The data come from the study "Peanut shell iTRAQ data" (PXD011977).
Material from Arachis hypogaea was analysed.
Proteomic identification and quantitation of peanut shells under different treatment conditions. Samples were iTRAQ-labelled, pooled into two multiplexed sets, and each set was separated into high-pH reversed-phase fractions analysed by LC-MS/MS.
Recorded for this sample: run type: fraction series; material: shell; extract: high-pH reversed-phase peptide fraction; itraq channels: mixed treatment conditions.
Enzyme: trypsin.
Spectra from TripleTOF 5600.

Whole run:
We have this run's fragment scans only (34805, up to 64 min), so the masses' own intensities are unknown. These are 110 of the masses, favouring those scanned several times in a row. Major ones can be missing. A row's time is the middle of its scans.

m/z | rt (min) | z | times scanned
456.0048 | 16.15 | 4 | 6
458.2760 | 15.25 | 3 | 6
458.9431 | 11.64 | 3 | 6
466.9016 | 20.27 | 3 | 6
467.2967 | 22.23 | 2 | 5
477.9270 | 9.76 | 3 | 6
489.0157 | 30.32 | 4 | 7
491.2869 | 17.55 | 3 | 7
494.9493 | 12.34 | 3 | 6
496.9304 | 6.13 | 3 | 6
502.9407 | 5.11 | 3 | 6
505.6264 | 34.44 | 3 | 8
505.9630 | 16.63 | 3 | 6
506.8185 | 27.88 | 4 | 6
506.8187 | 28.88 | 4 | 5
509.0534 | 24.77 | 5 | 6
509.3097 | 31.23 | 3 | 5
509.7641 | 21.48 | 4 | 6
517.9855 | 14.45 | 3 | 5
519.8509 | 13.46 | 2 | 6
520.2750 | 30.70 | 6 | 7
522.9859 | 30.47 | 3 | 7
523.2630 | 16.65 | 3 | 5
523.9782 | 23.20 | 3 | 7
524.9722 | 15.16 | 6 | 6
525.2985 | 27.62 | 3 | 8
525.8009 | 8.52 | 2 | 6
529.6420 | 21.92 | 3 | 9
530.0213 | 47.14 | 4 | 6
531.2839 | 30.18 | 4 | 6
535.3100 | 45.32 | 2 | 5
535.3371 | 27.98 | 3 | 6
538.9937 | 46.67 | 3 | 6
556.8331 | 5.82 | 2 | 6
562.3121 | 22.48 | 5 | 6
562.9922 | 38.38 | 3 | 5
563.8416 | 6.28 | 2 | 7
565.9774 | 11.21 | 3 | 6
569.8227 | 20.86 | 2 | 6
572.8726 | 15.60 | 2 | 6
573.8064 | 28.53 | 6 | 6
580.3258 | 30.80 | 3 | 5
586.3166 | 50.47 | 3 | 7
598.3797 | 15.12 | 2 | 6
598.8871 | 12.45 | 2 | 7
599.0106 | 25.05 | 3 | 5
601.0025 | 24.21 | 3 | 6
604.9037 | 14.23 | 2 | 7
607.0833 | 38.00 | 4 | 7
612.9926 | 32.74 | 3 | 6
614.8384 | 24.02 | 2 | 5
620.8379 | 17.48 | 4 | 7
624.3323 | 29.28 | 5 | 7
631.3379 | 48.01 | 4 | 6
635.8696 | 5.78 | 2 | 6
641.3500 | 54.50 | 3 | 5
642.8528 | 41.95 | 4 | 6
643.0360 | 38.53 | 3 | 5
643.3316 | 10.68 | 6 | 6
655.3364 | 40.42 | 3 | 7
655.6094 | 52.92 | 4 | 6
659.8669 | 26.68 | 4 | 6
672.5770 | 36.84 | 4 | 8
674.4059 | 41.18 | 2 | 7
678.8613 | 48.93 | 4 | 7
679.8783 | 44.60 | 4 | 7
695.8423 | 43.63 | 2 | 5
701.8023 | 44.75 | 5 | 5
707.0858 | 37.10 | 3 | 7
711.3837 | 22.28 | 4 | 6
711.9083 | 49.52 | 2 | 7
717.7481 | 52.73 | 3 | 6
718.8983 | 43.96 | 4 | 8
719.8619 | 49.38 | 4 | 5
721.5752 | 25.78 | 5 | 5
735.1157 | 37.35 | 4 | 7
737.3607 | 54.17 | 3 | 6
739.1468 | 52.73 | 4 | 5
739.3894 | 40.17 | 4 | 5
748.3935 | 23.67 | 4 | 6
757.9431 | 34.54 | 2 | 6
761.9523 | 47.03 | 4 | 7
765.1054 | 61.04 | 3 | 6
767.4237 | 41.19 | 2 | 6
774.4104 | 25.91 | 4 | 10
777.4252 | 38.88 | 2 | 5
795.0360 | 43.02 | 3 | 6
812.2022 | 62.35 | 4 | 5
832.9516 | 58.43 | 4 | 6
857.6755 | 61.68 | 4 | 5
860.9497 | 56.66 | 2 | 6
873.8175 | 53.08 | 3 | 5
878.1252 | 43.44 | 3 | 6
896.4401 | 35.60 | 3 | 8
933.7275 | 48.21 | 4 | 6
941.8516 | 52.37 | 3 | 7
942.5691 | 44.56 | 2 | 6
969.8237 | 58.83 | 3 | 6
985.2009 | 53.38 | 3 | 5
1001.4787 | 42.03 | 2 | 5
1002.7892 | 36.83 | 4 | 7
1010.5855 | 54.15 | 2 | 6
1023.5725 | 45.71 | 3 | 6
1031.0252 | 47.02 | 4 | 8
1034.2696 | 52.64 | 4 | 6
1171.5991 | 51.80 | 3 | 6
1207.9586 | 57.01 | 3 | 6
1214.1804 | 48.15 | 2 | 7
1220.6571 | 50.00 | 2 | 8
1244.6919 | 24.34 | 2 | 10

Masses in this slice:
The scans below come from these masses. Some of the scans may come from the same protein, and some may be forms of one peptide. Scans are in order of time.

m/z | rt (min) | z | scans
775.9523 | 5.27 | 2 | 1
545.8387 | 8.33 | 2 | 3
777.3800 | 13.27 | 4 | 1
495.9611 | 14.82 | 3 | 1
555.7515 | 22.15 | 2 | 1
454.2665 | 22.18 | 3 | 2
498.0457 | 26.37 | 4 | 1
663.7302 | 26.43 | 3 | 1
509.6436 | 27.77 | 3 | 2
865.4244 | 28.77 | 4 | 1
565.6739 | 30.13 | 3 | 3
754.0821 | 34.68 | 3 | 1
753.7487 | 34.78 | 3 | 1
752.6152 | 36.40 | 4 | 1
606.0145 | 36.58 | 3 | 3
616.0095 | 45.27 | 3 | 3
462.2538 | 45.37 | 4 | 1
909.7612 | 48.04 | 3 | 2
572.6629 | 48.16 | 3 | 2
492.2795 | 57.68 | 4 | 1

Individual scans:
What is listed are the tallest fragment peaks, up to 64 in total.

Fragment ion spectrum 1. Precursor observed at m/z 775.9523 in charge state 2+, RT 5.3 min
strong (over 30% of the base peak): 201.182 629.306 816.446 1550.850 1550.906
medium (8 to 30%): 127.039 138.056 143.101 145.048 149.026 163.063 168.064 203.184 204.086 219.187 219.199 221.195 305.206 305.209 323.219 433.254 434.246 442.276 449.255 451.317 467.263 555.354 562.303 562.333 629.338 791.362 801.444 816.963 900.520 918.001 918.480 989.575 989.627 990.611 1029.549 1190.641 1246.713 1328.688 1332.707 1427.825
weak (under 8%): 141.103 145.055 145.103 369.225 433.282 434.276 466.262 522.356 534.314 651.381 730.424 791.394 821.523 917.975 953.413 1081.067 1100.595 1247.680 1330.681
Candidates, best first:
1. (itraq8)-EQPAAVEAK(itraq8), probability 0.70
Source protein: Elongation factor Ts, mitochondrial (EFTS, A0A445D3C0), if the peptide is right
Labelled peaks:
y_1: 451.32
y_2: 522.36
a_2: 534.31
b_2: 562.30
b_5: 801.44
b_6: 900.52
y_7: 989.58
b_7: 1029.55
b_8: 1100.60
prec: 1550.91

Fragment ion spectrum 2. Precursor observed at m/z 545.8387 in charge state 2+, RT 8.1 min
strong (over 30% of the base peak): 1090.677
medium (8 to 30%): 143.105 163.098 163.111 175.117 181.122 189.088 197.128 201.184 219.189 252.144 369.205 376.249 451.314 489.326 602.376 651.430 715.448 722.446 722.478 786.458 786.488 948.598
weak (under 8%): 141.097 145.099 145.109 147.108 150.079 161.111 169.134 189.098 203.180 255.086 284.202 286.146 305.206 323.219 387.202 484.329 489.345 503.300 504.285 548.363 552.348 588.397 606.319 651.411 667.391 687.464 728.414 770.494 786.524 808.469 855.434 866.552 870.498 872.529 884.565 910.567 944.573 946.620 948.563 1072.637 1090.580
Candidates, best first:
1. (itraq8)-AIVVTQR, probability 0.55
Source protein: Sulfite reductase [ferredoxin], chloroplastic (Ahy_B03g067018, A0A445A5G2), if the peptide is right
Labelled peaks:
y_1: 175.12
y_4^2: 252.14
y_2-17: 286.15
b_1: 376.25
y_3-17: 387.20
b_2: 489.33
y_4: 503.30
b_3: 588.40
b_4: 687.46
y_6: 715.45
b_5-18: 770.49
prec: 1090.68

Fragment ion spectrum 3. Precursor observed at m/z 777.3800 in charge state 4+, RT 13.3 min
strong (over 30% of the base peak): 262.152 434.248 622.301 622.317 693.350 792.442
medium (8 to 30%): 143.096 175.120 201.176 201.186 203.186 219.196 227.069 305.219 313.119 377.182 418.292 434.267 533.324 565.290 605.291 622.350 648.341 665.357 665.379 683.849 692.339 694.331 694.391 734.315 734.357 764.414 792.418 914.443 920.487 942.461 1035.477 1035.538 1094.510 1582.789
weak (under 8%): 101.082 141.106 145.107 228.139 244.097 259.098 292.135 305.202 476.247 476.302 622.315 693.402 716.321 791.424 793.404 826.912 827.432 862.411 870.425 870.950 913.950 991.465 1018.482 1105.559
Candidates, best first:
1. (itraq8)-EMGAVQDSTGSSASQAEK(itraq8)EEVDSR, probability 0.99
Source protein: RRM domain-containing protein (Ahy_A09g042954, A0A445BH67)
Labelled peaks:
y_1: 175.12
y_2: 262.15
y_3: 377.18
b_1: 434.25
y_4: 476.25
b_2: 565.29
y_5: 605.29
b_3: 622.32
y_8^2: 648.34
a_4: 665.36
y_9^2: 683.85
b_4: 693.35
y_6-18: 716.32
b_5: 792.42
y_12^2: 826.91
y_13^2: 870.43
y_14^2: 913.95
y_14^2 13C: 914.44
b_6: 920.49
y_15^2: 942.46
b_7-17: 1018.48

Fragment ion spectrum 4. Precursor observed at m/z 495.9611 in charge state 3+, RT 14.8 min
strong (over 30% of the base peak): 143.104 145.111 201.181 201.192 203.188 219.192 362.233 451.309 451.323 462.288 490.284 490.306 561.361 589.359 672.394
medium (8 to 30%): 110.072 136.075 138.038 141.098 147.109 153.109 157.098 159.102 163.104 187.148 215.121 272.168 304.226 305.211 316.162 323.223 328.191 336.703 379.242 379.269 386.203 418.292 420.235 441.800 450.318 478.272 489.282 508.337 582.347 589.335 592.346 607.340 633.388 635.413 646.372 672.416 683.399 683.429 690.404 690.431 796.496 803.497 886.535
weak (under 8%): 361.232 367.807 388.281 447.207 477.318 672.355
Candidates, best first:
1. (itraq8)-GQVTLTMK(itraq8), probability 0.99
Source protein: Elongation factor Ts, mitochondrial (EFTS, A0A445D3C0)
Labelled peaks:
tag ion: 305.21
b_1: 362.23
y_1: 451.32
b_2: 490.28
a_3: 561.36
b_3: 589.36
b_4-18: 672.39
y_3: 683.40
b_4: 690.40
y_4: 796.50
b_5: 803.50
b_6-18: 886.54

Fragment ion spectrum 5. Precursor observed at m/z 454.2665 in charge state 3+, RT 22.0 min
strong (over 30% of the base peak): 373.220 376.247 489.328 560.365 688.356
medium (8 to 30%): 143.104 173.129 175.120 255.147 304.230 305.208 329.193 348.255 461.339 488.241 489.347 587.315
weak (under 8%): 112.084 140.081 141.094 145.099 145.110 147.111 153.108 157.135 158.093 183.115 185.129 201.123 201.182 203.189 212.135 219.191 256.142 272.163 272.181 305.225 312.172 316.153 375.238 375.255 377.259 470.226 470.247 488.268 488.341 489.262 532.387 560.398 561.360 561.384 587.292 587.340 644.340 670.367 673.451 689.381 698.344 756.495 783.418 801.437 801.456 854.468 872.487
Candidates, best first:
1. (itraq8)-AIALTVDTPR, probability 0.99
Source protein: (S)-2-hydroxy-acid oxidase (Ahy_A07g036955, A0A445CHH2)
Labelled peaks:
y_1-17: 158.09
int TV-28: 173.13
y_1: 175.12
int TV: 201.12
y_2-17: 255.15
tag ion: 305.21
y_9^3: 329.19
a_1: 348.26
y_3: 373.22
b_1: 376.25
a_2: 461.34
y_4-18: 470.23
y_4: 488.24
b_2: 489.33
b_3: 560.37
y_5: 587.32
b_4: 673.45
y_6: 688.36
b_5-18: 756.50
y_7-18: 783.42
y_7: 801.44
y_8-18: 854.47
y_8: 872.49

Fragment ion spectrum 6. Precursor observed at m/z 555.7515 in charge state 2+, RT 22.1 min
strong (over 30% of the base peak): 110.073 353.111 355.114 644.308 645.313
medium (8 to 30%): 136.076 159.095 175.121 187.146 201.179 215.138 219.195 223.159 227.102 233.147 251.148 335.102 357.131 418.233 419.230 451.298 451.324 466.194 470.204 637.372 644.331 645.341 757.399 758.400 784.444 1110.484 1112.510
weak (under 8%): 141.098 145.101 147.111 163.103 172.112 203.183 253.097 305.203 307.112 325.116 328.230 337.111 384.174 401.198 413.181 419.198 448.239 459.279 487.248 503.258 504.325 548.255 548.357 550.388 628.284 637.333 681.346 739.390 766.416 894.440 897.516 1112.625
Candidates, best first: none found

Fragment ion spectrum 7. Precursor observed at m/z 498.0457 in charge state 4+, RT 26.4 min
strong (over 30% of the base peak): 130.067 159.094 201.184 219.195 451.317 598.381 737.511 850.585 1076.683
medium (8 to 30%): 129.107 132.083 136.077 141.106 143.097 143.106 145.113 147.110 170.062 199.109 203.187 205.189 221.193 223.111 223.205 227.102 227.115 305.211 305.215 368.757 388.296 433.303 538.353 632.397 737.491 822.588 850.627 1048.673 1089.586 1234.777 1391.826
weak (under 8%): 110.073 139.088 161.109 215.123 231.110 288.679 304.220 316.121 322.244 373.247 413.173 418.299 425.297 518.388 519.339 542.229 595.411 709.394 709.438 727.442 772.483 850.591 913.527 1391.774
Candidates, best first:
1. (itraq8)-K(itraq8)LPEWEFK(itraq8), probability 0.99
Source protein: Sulfite reductase [ferredoxin], chloroplastic (Ahy_B03g067018, A0A445A5G2)
Labelled peaks:
imm. W: 159.09
tag ion: 305.21
y_1-18: 433.30
y_1: 451.32
y_2: 598.38
y_3: 727.44
b_1: 737.51
a_2: 822.59
b_2: 850.59
y_4: 913.53
b_4: 1076.68
b_6: 1391.83

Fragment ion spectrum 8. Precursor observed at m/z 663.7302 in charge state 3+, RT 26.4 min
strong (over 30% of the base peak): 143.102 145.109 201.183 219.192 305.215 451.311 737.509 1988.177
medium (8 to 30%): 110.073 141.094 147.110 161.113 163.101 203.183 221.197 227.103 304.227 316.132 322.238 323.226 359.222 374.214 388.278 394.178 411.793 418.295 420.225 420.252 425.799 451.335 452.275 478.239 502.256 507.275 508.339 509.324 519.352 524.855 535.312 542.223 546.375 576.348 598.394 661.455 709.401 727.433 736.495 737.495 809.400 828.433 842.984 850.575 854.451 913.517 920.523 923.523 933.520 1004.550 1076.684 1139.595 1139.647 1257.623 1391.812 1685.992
Same neutral mass as scan 7, in a different charge state and at about the same time. Shared peaks include scan 7's b_1, b_4, b_6, y_1, y_2, y_3 and y_4.
Candidates, best first:
1. (itraq8)-K(itraq8)LPEWEFK(itraq8), probability 0.99
Source protein: Sulfite reductase [ferredoxin], chloroplastic (Ahy_B03g067018, A0A445A5G2)
Labelled peaks:
b_2^2: 425.80
y_1: 451.31
y_2: 598.39
y_3-18: 709.40
y_3: 727.43
b_1: 737.51
y_4: 913.52
b_4: 1076.68
y_6: 1139.60
b_6: 1391.81

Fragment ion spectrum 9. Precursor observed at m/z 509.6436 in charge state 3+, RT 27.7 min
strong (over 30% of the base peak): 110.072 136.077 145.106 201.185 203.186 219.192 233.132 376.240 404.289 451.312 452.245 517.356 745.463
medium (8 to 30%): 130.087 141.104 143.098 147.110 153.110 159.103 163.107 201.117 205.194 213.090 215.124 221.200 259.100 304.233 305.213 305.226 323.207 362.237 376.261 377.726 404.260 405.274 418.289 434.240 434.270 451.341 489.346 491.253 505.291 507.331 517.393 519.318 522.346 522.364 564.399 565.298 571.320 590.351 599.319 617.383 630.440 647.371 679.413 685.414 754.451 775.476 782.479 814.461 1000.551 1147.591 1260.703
Candidates, best first:
1. (itraq8)-VLLDPYAK(itraq8), probability 0.99
Source protein: Glycosyl hydrolase family 13 catalytic domain-containing protein (Ahy_B06g080068, A0A444YH16)
Labelled peaks:
imm. Y: 136.08
y_1: 451.31
b_2: 517.36
y_2: 522.35
b_3: 630.44
y_3: 685.41
b_4: 745.46
y_4: 782.48

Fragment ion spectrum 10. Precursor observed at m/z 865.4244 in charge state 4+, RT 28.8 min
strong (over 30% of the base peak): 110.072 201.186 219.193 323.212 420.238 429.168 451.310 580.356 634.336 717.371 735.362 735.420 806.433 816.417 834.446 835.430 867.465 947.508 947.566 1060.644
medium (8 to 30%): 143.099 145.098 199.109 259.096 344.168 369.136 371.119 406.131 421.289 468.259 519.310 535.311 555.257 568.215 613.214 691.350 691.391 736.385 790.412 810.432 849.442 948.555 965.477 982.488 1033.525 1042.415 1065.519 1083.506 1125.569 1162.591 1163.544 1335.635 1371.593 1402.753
Candidates, best first:
1. (itraq8)-DVDTVLIGQN(deam)GELSPEDSSNTDGTEEK(itraq8), probability 0.45
2. (itraq8)-DVDTVLIGQNGELSPEDSSNTDGTEEK(itraq8) isolated at M+1, probability 0.35
3. (itraq8)-DVDTVLIGQNGELSPEDSSN(deam)TDGTEEK(itraq8), probability 0.05
Source protein: Elongation factor Ts, mitochondrial (EFTS, A0A445D3C0)
Labelled peaks under the best match:
b_1: 420.24
y_1: 451.31
b_2: 519.31
y_2: 580.36
b_3: 634.34
y_3-18: 691.39
b_4-18: 717.37
y_4: 810.43
b_5: 834.45
y_5-18: 849.44
y_5: 867.47
y_6-17: 965.48
y_6: 982.49
y_7-18: 1065.52

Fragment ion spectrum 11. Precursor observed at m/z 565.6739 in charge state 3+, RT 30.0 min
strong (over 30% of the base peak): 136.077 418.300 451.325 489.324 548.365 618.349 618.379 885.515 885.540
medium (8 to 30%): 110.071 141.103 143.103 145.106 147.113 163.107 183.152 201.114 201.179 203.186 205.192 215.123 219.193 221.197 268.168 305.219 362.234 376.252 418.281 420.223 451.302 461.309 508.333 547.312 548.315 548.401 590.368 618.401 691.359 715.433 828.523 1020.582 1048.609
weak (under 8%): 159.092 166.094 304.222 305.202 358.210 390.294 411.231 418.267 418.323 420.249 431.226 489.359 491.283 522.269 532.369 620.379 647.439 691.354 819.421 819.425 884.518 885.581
Candidates, best first:
1. (itraq8)-LAEPLGYVPK(itraq8), probability 0.99
Source protein: Sulfite reductase [ferredoxin], chloroplastic (Ahy_B03g067018, A0A445A5G2)
Labelled peaks:
imm. Y: 136.08
int PLG: 268.17
b_1: 418.30
y_1: 451.33
b_2: 489.32
y_2: 548.37
b_3: 618.38
y_3: 647.44
b_4: 715.43
b_5: 828.52
b_6: 885.54
b_7: 1048.61

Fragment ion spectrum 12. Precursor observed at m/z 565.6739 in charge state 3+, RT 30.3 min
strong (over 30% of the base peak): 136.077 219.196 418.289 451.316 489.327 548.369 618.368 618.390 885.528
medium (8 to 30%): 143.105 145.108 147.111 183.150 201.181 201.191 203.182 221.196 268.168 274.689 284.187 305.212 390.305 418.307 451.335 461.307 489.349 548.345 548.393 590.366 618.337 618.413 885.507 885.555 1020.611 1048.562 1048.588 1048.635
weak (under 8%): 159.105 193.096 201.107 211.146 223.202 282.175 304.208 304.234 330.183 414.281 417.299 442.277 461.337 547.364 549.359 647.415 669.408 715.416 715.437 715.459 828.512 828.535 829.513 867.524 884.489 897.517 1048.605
The same precursor as scan 11 and at about the same time. The peaks in common include that scan's b_2, b_3, b_4, b_5, b_6, b_7, y_1 and y_2.
Candidates, best first:
1. (itraq8)-LAEPLGYVPK(itraq8), probability 0.99
Source protein: Sulfite reductase [ferredoxin], chloroplastic (Ahy_B03g067018, A0A445A5G2)
Labelled peaks:
imm. Y: 136.08
y_2^2: 274.69
tag ion: 305.21
a_1: 390.31
b_1: 418.29
y_1: 451.32
a_2: 461.34
b_2: 489.33
y_2: 548.37
b_3: 618.37
b_4: 715.44
b_5: 828.51
y_5: 867.52
b_6: 885.53
b_7: 1048.61

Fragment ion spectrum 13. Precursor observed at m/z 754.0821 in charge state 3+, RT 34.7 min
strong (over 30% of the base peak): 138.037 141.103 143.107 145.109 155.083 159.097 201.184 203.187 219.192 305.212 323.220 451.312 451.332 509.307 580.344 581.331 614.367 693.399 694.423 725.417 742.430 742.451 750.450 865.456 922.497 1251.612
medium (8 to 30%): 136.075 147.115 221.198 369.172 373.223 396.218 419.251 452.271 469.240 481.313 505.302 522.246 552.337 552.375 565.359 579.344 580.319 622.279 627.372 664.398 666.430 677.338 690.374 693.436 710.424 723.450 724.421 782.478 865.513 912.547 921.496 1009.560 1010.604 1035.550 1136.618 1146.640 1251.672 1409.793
Candidates, best first:
1. (itraq8)-GFAIGN(deam)GLTDPGIQYK(itraq8), probability 0.95
Source protein: Carboxypeptidase (Ahy_B09g098868, A0A444XSB2)
Labelled peaks:
imm. Y: 136.08
tag ion: 305.21
y_1: 451.31
a_2: 481.31
y_6^2: 505.30
b_2: 509.31
a_3: 552.34
b_3: 580.34
b_4: 693.44
y_3-17: 725.42
y_3: 742.45
b_5: 750.45
b_6: 865.46
y_5: 912.55
b_7: 922.50
b_9: 1136.62
b_10: 1251.67

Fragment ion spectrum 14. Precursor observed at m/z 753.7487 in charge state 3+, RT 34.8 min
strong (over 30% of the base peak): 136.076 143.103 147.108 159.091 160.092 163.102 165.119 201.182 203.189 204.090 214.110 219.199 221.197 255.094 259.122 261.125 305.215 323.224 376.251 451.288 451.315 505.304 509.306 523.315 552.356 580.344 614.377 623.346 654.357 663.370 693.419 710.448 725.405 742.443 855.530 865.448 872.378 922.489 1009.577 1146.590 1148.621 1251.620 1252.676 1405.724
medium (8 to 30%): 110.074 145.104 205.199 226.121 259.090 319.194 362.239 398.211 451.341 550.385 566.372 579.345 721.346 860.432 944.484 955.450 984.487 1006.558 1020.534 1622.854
Against scan 13, the neutral mass is about 1.00 Da lighter. Recurring here: that scan's b_2, b_3, b_4, y_1, y_3 and y_6^2.
Candidates, best first:
1. (itraq8)-GFAIGNGLTDPGIQYK(itraq8), probability 0.99
Source protein: Carboxypeptidase (Ahy_B09g098868, A0A444XSB2)
Labelled peaks:
imm. Y: 136.08
tag ion: 305.22
b_1: 362.24
y_1: 451.32
y_6^2: 505.30
b_2: 509.31
a_3: 552.36
b_3: 580.34
y_2: 614.38
b_4: 693.42
y_3-17: 725.41
y_3: 742.44
y_4: 855.53

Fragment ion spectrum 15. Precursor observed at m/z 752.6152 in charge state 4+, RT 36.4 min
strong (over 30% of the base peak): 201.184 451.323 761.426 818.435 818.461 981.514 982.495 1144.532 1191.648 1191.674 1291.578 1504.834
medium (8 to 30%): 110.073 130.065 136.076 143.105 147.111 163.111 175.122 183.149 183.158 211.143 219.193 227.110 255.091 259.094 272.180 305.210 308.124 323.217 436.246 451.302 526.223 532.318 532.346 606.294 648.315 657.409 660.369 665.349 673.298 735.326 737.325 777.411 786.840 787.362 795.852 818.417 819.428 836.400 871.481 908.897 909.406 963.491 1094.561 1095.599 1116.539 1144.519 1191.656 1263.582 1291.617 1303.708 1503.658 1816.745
Candidates, best first:
1. (itraq8)-NDNSHGTNFPDSPEPIYGTQFLPR, probability 0.90
Source protein: Sulfite reductase [ferredoxin], chloroplastic (Ahy_B03g067018, A0A445A5G2)
Labelled peaks:
imm. H: 110.07
imm. Y: 136.08
y_1: 175.12
tag ion: 305.21
y_4: 532.32
b_3: 648.32
y_5: 660.37
y_6: 761.43
b_12-18^2: 786.84
y_21^3: 787.36
b_12^2: 795.85
y_7: 818.46
b_14^2: 908.90
b_14^2 13C: 909.41
y_8-18: 963.49
y_8: 981.51
b_8: 1144.53
y_10: 1191.65
b_9: 1291.58
b_11: 1503.66

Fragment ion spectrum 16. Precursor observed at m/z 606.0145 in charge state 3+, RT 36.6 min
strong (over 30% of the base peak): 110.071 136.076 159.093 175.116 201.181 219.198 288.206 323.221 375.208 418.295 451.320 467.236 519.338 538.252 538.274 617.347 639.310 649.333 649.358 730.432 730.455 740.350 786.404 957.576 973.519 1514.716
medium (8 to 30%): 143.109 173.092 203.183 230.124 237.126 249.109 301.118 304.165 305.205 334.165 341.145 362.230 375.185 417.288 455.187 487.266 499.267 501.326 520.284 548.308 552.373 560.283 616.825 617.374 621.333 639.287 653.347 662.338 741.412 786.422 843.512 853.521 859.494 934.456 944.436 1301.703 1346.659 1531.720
Candidates, best first:
1. (itraq8)-ITPNQ(deam)NIILTDIR, probability 0.90
2. (itraq8)-ITPN(deam)QNIILTDIR, probability 0.05
Source protein: Sulfite reductase [ferredoxin], chloroplastic (Ahy_B03g067018, A0A445A5G2)
Labelled peaks under the best match:
y_1: 175.12
y_2: 288.21
int PNQ(deam): 341.15
b_1: 418.30
int PNQ(deam)N: 455.19
b_2-18: 501.33
b_2: 519.34
y_5: 617.37
y_11^2: 649.36
b_4: 730.43
y_6: 730.46
b_5: 859.49
y_8: 957.58
b_6: 973.52

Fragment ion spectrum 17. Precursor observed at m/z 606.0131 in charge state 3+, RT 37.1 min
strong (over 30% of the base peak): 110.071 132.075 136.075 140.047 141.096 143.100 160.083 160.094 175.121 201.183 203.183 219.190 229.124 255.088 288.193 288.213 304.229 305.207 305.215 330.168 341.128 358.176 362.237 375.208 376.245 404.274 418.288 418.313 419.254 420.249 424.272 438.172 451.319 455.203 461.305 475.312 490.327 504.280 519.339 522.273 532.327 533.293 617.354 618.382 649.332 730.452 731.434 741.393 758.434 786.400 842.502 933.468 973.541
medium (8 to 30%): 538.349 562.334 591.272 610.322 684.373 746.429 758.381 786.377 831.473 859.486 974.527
Same precursor as scan 16. A modification may sit on another residue here, which would move the fragments between the two sites. Shared peaks include that scan's b_2, b_5, b_6, y_1 and y_6.
Candidates, best first:
1. (itraq8)-ITPN(deam)QNIILTDIR, probability 0.95
Source protein: Sulfite reductase [ferredoxin], chloroplastic (Ahy_B03g067018, A0A445A5G2)
Labelled peaks:
y_1: 175.12
tag ion: 305.22
y_4: 504.28
b_2: 519.34
y_5: 617.35
y_6: 730.45
b_4: 731.43
b_5: 859.49
b_6: 973.54

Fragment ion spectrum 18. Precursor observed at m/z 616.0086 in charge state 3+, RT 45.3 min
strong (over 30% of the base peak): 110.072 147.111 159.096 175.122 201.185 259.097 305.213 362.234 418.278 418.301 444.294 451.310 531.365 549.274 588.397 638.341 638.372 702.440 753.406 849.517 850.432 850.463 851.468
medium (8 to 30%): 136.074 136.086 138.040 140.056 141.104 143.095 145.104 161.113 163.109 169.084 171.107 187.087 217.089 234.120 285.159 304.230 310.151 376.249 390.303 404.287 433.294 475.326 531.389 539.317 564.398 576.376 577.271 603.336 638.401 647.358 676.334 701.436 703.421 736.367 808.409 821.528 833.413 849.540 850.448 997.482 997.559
Candidates, best first:
1. (itraq8)-IIGNFFPDGHGLVR, probability 0.99
Source protein: Glycosyl hydrolase family 13 catalytic domain-containing protein (Ahy_B06g080068, A0A444YH16)
Labelled peaks:
imm. H: 110.07
y_1: 175.12
int IGN: 285.16
tag ion: 305.21
a_1: 390.30
b_1: 418.30
y_4: 444.29
b_2: 531.39
int PDGHGL: 577.27
b_3: 588.40
y_6: 638.37
b_4: 702.44
y_7-17: 736.37
y_7: 753.41
y_8-17: 833.41
b_5: 849.52
y_8: 850.45

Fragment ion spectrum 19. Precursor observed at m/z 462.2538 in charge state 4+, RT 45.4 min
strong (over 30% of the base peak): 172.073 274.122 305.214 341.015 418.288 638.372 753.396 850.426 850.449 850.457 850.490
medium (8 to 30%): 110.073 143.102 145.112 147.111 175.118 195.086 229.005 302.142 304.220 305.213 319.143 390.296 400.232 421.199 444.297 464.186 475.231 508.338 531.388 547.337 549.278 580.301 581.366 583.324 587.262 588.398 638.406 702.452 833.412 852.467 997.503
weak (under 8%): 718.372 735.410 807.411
Same neutral mass as scan 18, in a different charge state and at about the same time. The peaks in common include scan 18's b_2, b_3, b_4, y_1, y_4, y_6, y_7 and y_8.
Candidates, best first:
1. (itraq8)-IIGNFFPDGHGLVR, probability 0.99
Source protein: Glycosyl hydrolase family 13 catalytic domain-containing protein (Ahy_B06g080068, A0A444YH16)
Labelled peaks:
imm. H: 110.07
y_1: 175.12
tag ion: 305.21
a_1: 390.30
y_4: 444.30
int PDGHG: 464.19
b_2: 531.39
b_3: 588.40
y_6: 638.37
b_4: 702.45
y_7: 753.40
y_8-17: 833.41
y_8: 850.45
y_9: 997.50

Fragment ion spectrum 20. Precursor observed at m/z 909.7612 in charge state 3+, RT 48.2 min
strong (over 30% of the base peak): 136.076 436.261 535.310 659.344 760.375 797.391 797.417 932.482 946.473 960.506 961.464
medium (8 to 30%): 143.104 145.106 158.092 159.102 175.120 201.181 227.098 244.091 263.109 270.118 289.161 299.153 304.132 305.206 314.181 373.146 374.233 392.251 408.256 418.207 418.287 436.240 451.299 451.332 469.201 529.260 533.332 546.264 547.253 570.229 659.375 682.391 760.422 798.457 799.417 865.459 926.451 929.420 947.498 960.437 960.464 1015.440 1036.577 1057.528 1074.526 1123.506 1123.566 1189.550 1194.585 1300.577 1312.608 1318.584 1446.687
Candidates, best first:
1. (itraq8)-MVFDYYASGAEDQWTLQENR, probability 0.99
Source protein: (S)-2-hydroxy-acid oxidase (Ahy_A07g036955, A0A445CHH2)
Labelled peaks:
imm. Y: 136.08
y_1-17: 158.09
y_1: 175.12
int DQ: 244.09
y_2: 289.16
a_1: 408.26
y_3: 418.21
b_1: 436.26
y_8-17^2: 529.26
y_4: 546.26
y_5: 659.34
b_3: 682.39
b_4: 797.42
a_5: 932.48
y_7: 946.47
b_5: 960.46
y_8: 1074.53
b_6: 1123.57
y_9: 1189.55
b_7: 1194.59
y_10-18: 1300.58
y_10: 1318.58
y_12: 1446.69

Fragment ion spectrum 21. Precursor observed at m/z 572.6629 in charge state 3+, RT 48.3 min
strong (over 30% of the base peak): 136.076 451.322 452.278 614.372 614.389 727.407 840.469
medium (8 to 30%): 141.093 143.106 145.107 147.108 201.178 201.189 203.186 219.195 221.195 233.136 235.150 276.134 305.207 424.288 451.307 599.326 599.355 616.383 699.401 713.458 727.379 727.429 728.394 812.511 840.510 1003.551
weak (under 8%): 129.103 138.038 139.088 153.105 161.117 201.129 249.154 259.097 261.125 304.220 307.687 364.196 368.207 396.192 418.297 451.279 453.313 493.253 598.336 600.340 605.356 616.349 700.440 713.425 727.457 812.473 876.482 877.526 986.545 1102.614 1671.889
Candidates, best first:
1. (itraq8)-FFQLYVYK(itraq8), probability 0.99
Source protein: (S)-2-hydroxy-acid oxidase (Ahy_A07g036955, A0A445CHH2)
Labelled peaks:
imm. Y: 136.08
int FQ: 276.13
a_1: 424.29
y_1: 451.32
b_1: 452.28
b_2: 599.36
y_2: 614.39
a_3: 699.40
y_3: 713.46
b_3: 727.41
b_5-17: 986.55
b_5: 1003.55
b_6: 1102.61

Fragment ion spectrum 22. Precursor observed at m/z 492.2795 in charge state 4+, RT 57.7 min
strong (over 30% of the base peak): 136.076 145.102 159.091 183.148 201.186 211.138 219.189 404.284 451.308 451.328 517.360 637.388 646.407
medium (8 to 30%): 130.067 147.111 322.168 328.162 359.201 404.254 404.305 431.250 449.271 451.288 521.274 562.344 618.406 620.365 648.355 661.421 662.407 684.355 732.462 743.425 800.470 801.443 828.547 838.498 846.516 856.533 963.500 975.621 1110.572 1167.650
Candidates, best first:
1. (itraq8)-VLEPLFYYWK(itraq8), probability 0.99
Source protein: Sulfite reductase [ferredoxin], chloroplastic (Ahy_B03g067018, A0A445A5G2)
Labelled peaks:
imm. Y: 136.08
imm. W: 159.09
b_1: 404.28
y_1: 451.31
b_2: 517.36
int PLFY: 521.27
a_3: 618.41
y_2-17: 620.37
y_2: 637.39
b_3: 646.41
y_3: 800.47
a_5: 828.55
b_5: 856.53
y_4: 963.50
y_5: 1110.57

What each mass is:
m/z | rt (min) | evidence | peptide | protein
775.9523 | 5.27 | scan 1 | (itraq8)-EQPAAVEAK(itraq8) (uncertain) | EFTS, if the peptide is right
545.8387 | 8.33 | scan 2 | (itraq8)-AIVVTQR (uncertain) | Sulfite reductase [ferredoxin], chloroplastic (A0A445A5G2), if the peptide is right
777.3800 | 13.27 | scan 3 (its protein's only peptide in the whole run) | (itraq8)-EMGAVQDSTGSSASQAEK(itraq8)EEVDSR | RRM domain-containing protein (A0A445BH67) (rests on one peptide)
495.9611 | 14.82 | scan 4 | (itraq8)-GQVTLTMK(itraq8) | EFTS
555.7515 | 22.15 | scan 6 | unknown | -
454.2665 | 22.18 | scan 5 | (itraq8)-AIALTVDTPR | (S)-2-hydroxy-acid oxidase (A0A445CHH2)
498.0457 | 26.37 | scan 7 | (itraq8)-K(itraq8)LPEWEFK(itraq8) | Sulfite reductase [ferredoxin], chloroplastic (A0A445A5G2)
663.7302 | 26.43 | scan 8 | (itraq8)-K(itraq8)LPEWEFK(itraq8) | Sulfite reductase [ferredoxin], chloroplastic (A0A445A5G2)
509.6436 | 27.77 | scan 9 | (itraq8)-VLLDPYAK(itraq8) | Glycosyl hydrolase family 13 catalytic domain-containing protein (A0A444YH16)
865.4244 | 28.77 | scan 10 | (itraq8)-DVDTVLIGQN(deam)GELSPEDSSNTDGTEEK(itraq8) (uncertain) | EFTS
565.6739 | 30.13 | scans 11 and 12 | (itraq8)-LAEPLGYVPK(itraq8) | Sulfite reductase [ferredoxin], chloroplastic (A0A445A5G2)
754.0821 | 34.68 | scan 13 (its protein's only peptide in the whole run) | (itraq8)-GFAIGN(deam)GLTDPGIQYK(itraq8) | Carboxypeptidase (A0A444XSB2) (rests on one peptide)
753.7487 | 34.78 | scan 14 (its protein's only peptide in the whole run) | (itraq8)-GFAIGNGLTDPGIQYK(itraq8) | Carboxypeptidase (A0A444XSB2) (rests on one peptide)
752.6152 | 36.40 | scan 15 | (itraq8)-NDNSHGTNFPDSPEPIYGTQFLPR | Sulfite reductase [ferredoxin], chloroplastic (A0A445A5G2)
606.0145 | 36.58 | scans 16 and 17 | (itraq8)-ITPN(deam)QNIILTDIR | Sulfite reductase [ferredoxin], chloroplastic (A0A445A5G2)
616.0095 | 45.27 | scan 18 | (itraq8)-IIGNFFPDGHGLVR | Glycosyl hydrolase family 13 catalytic domain-containing protein (A0A444YH16)
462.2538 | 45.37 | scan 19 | (itraq8)-IIGNFFPDGHGLVR | Glycosyl hydrolase family 13 catalytic domain-containing protein (A0A444YH16)
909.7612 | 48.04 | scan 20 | (itraq8)-MVFDYYASGAEDQWTLQENR | (S)-2-hydroxy-acid oxidase (A0A445CHH2)
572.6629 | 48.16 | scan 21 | (itraq8)-FFQLYVYK(itraq8) | (S)-2-hydroxy-acid oxidase (A0A445CHH2)
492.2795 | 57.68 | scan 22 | (itraq8)-VLEPLFYYWK(itraq8) | Sulfite reductase [ferredoxin], chloroplastic (A0A445A5G2)

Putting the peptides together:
- Scans 4 and 10: 2 peptides of Elongation factor Ts, mitochondrial (EFTS, A0A445D3C0). These scans cover residues 321-328 and 607-633 of its 1138 residues. Scan 1 may belong here too.
- Scans 5, 20 and 21: 3 peptides of (S)-2-hydroxy-acid oxidase (Ahy_A07g036955, A0A445CHH2). These scans cover residues 20-39, 125-132 and 151-160 of its 371 residues.
- Scans 7, 8, 11, 12, 15, 16, 17 and 22: 5 peptides of Sulfite reductase [ferredoxin], chloroplastic (Ahy_B03g067018, A0A445A5G2). These scans cover residues 256-279, 336-345, 402-409, 454-466 and 595-604 of its 688 residues. Scan 2 may belong here too.
- Scans 9, 18 and 19: 2 peptides of Glycosyl hydrolase family 13 catalytic domain-containing protein (Ahy_B06g080068, A0A444YH16). These scans cover residues 313-334 of its 873 residues.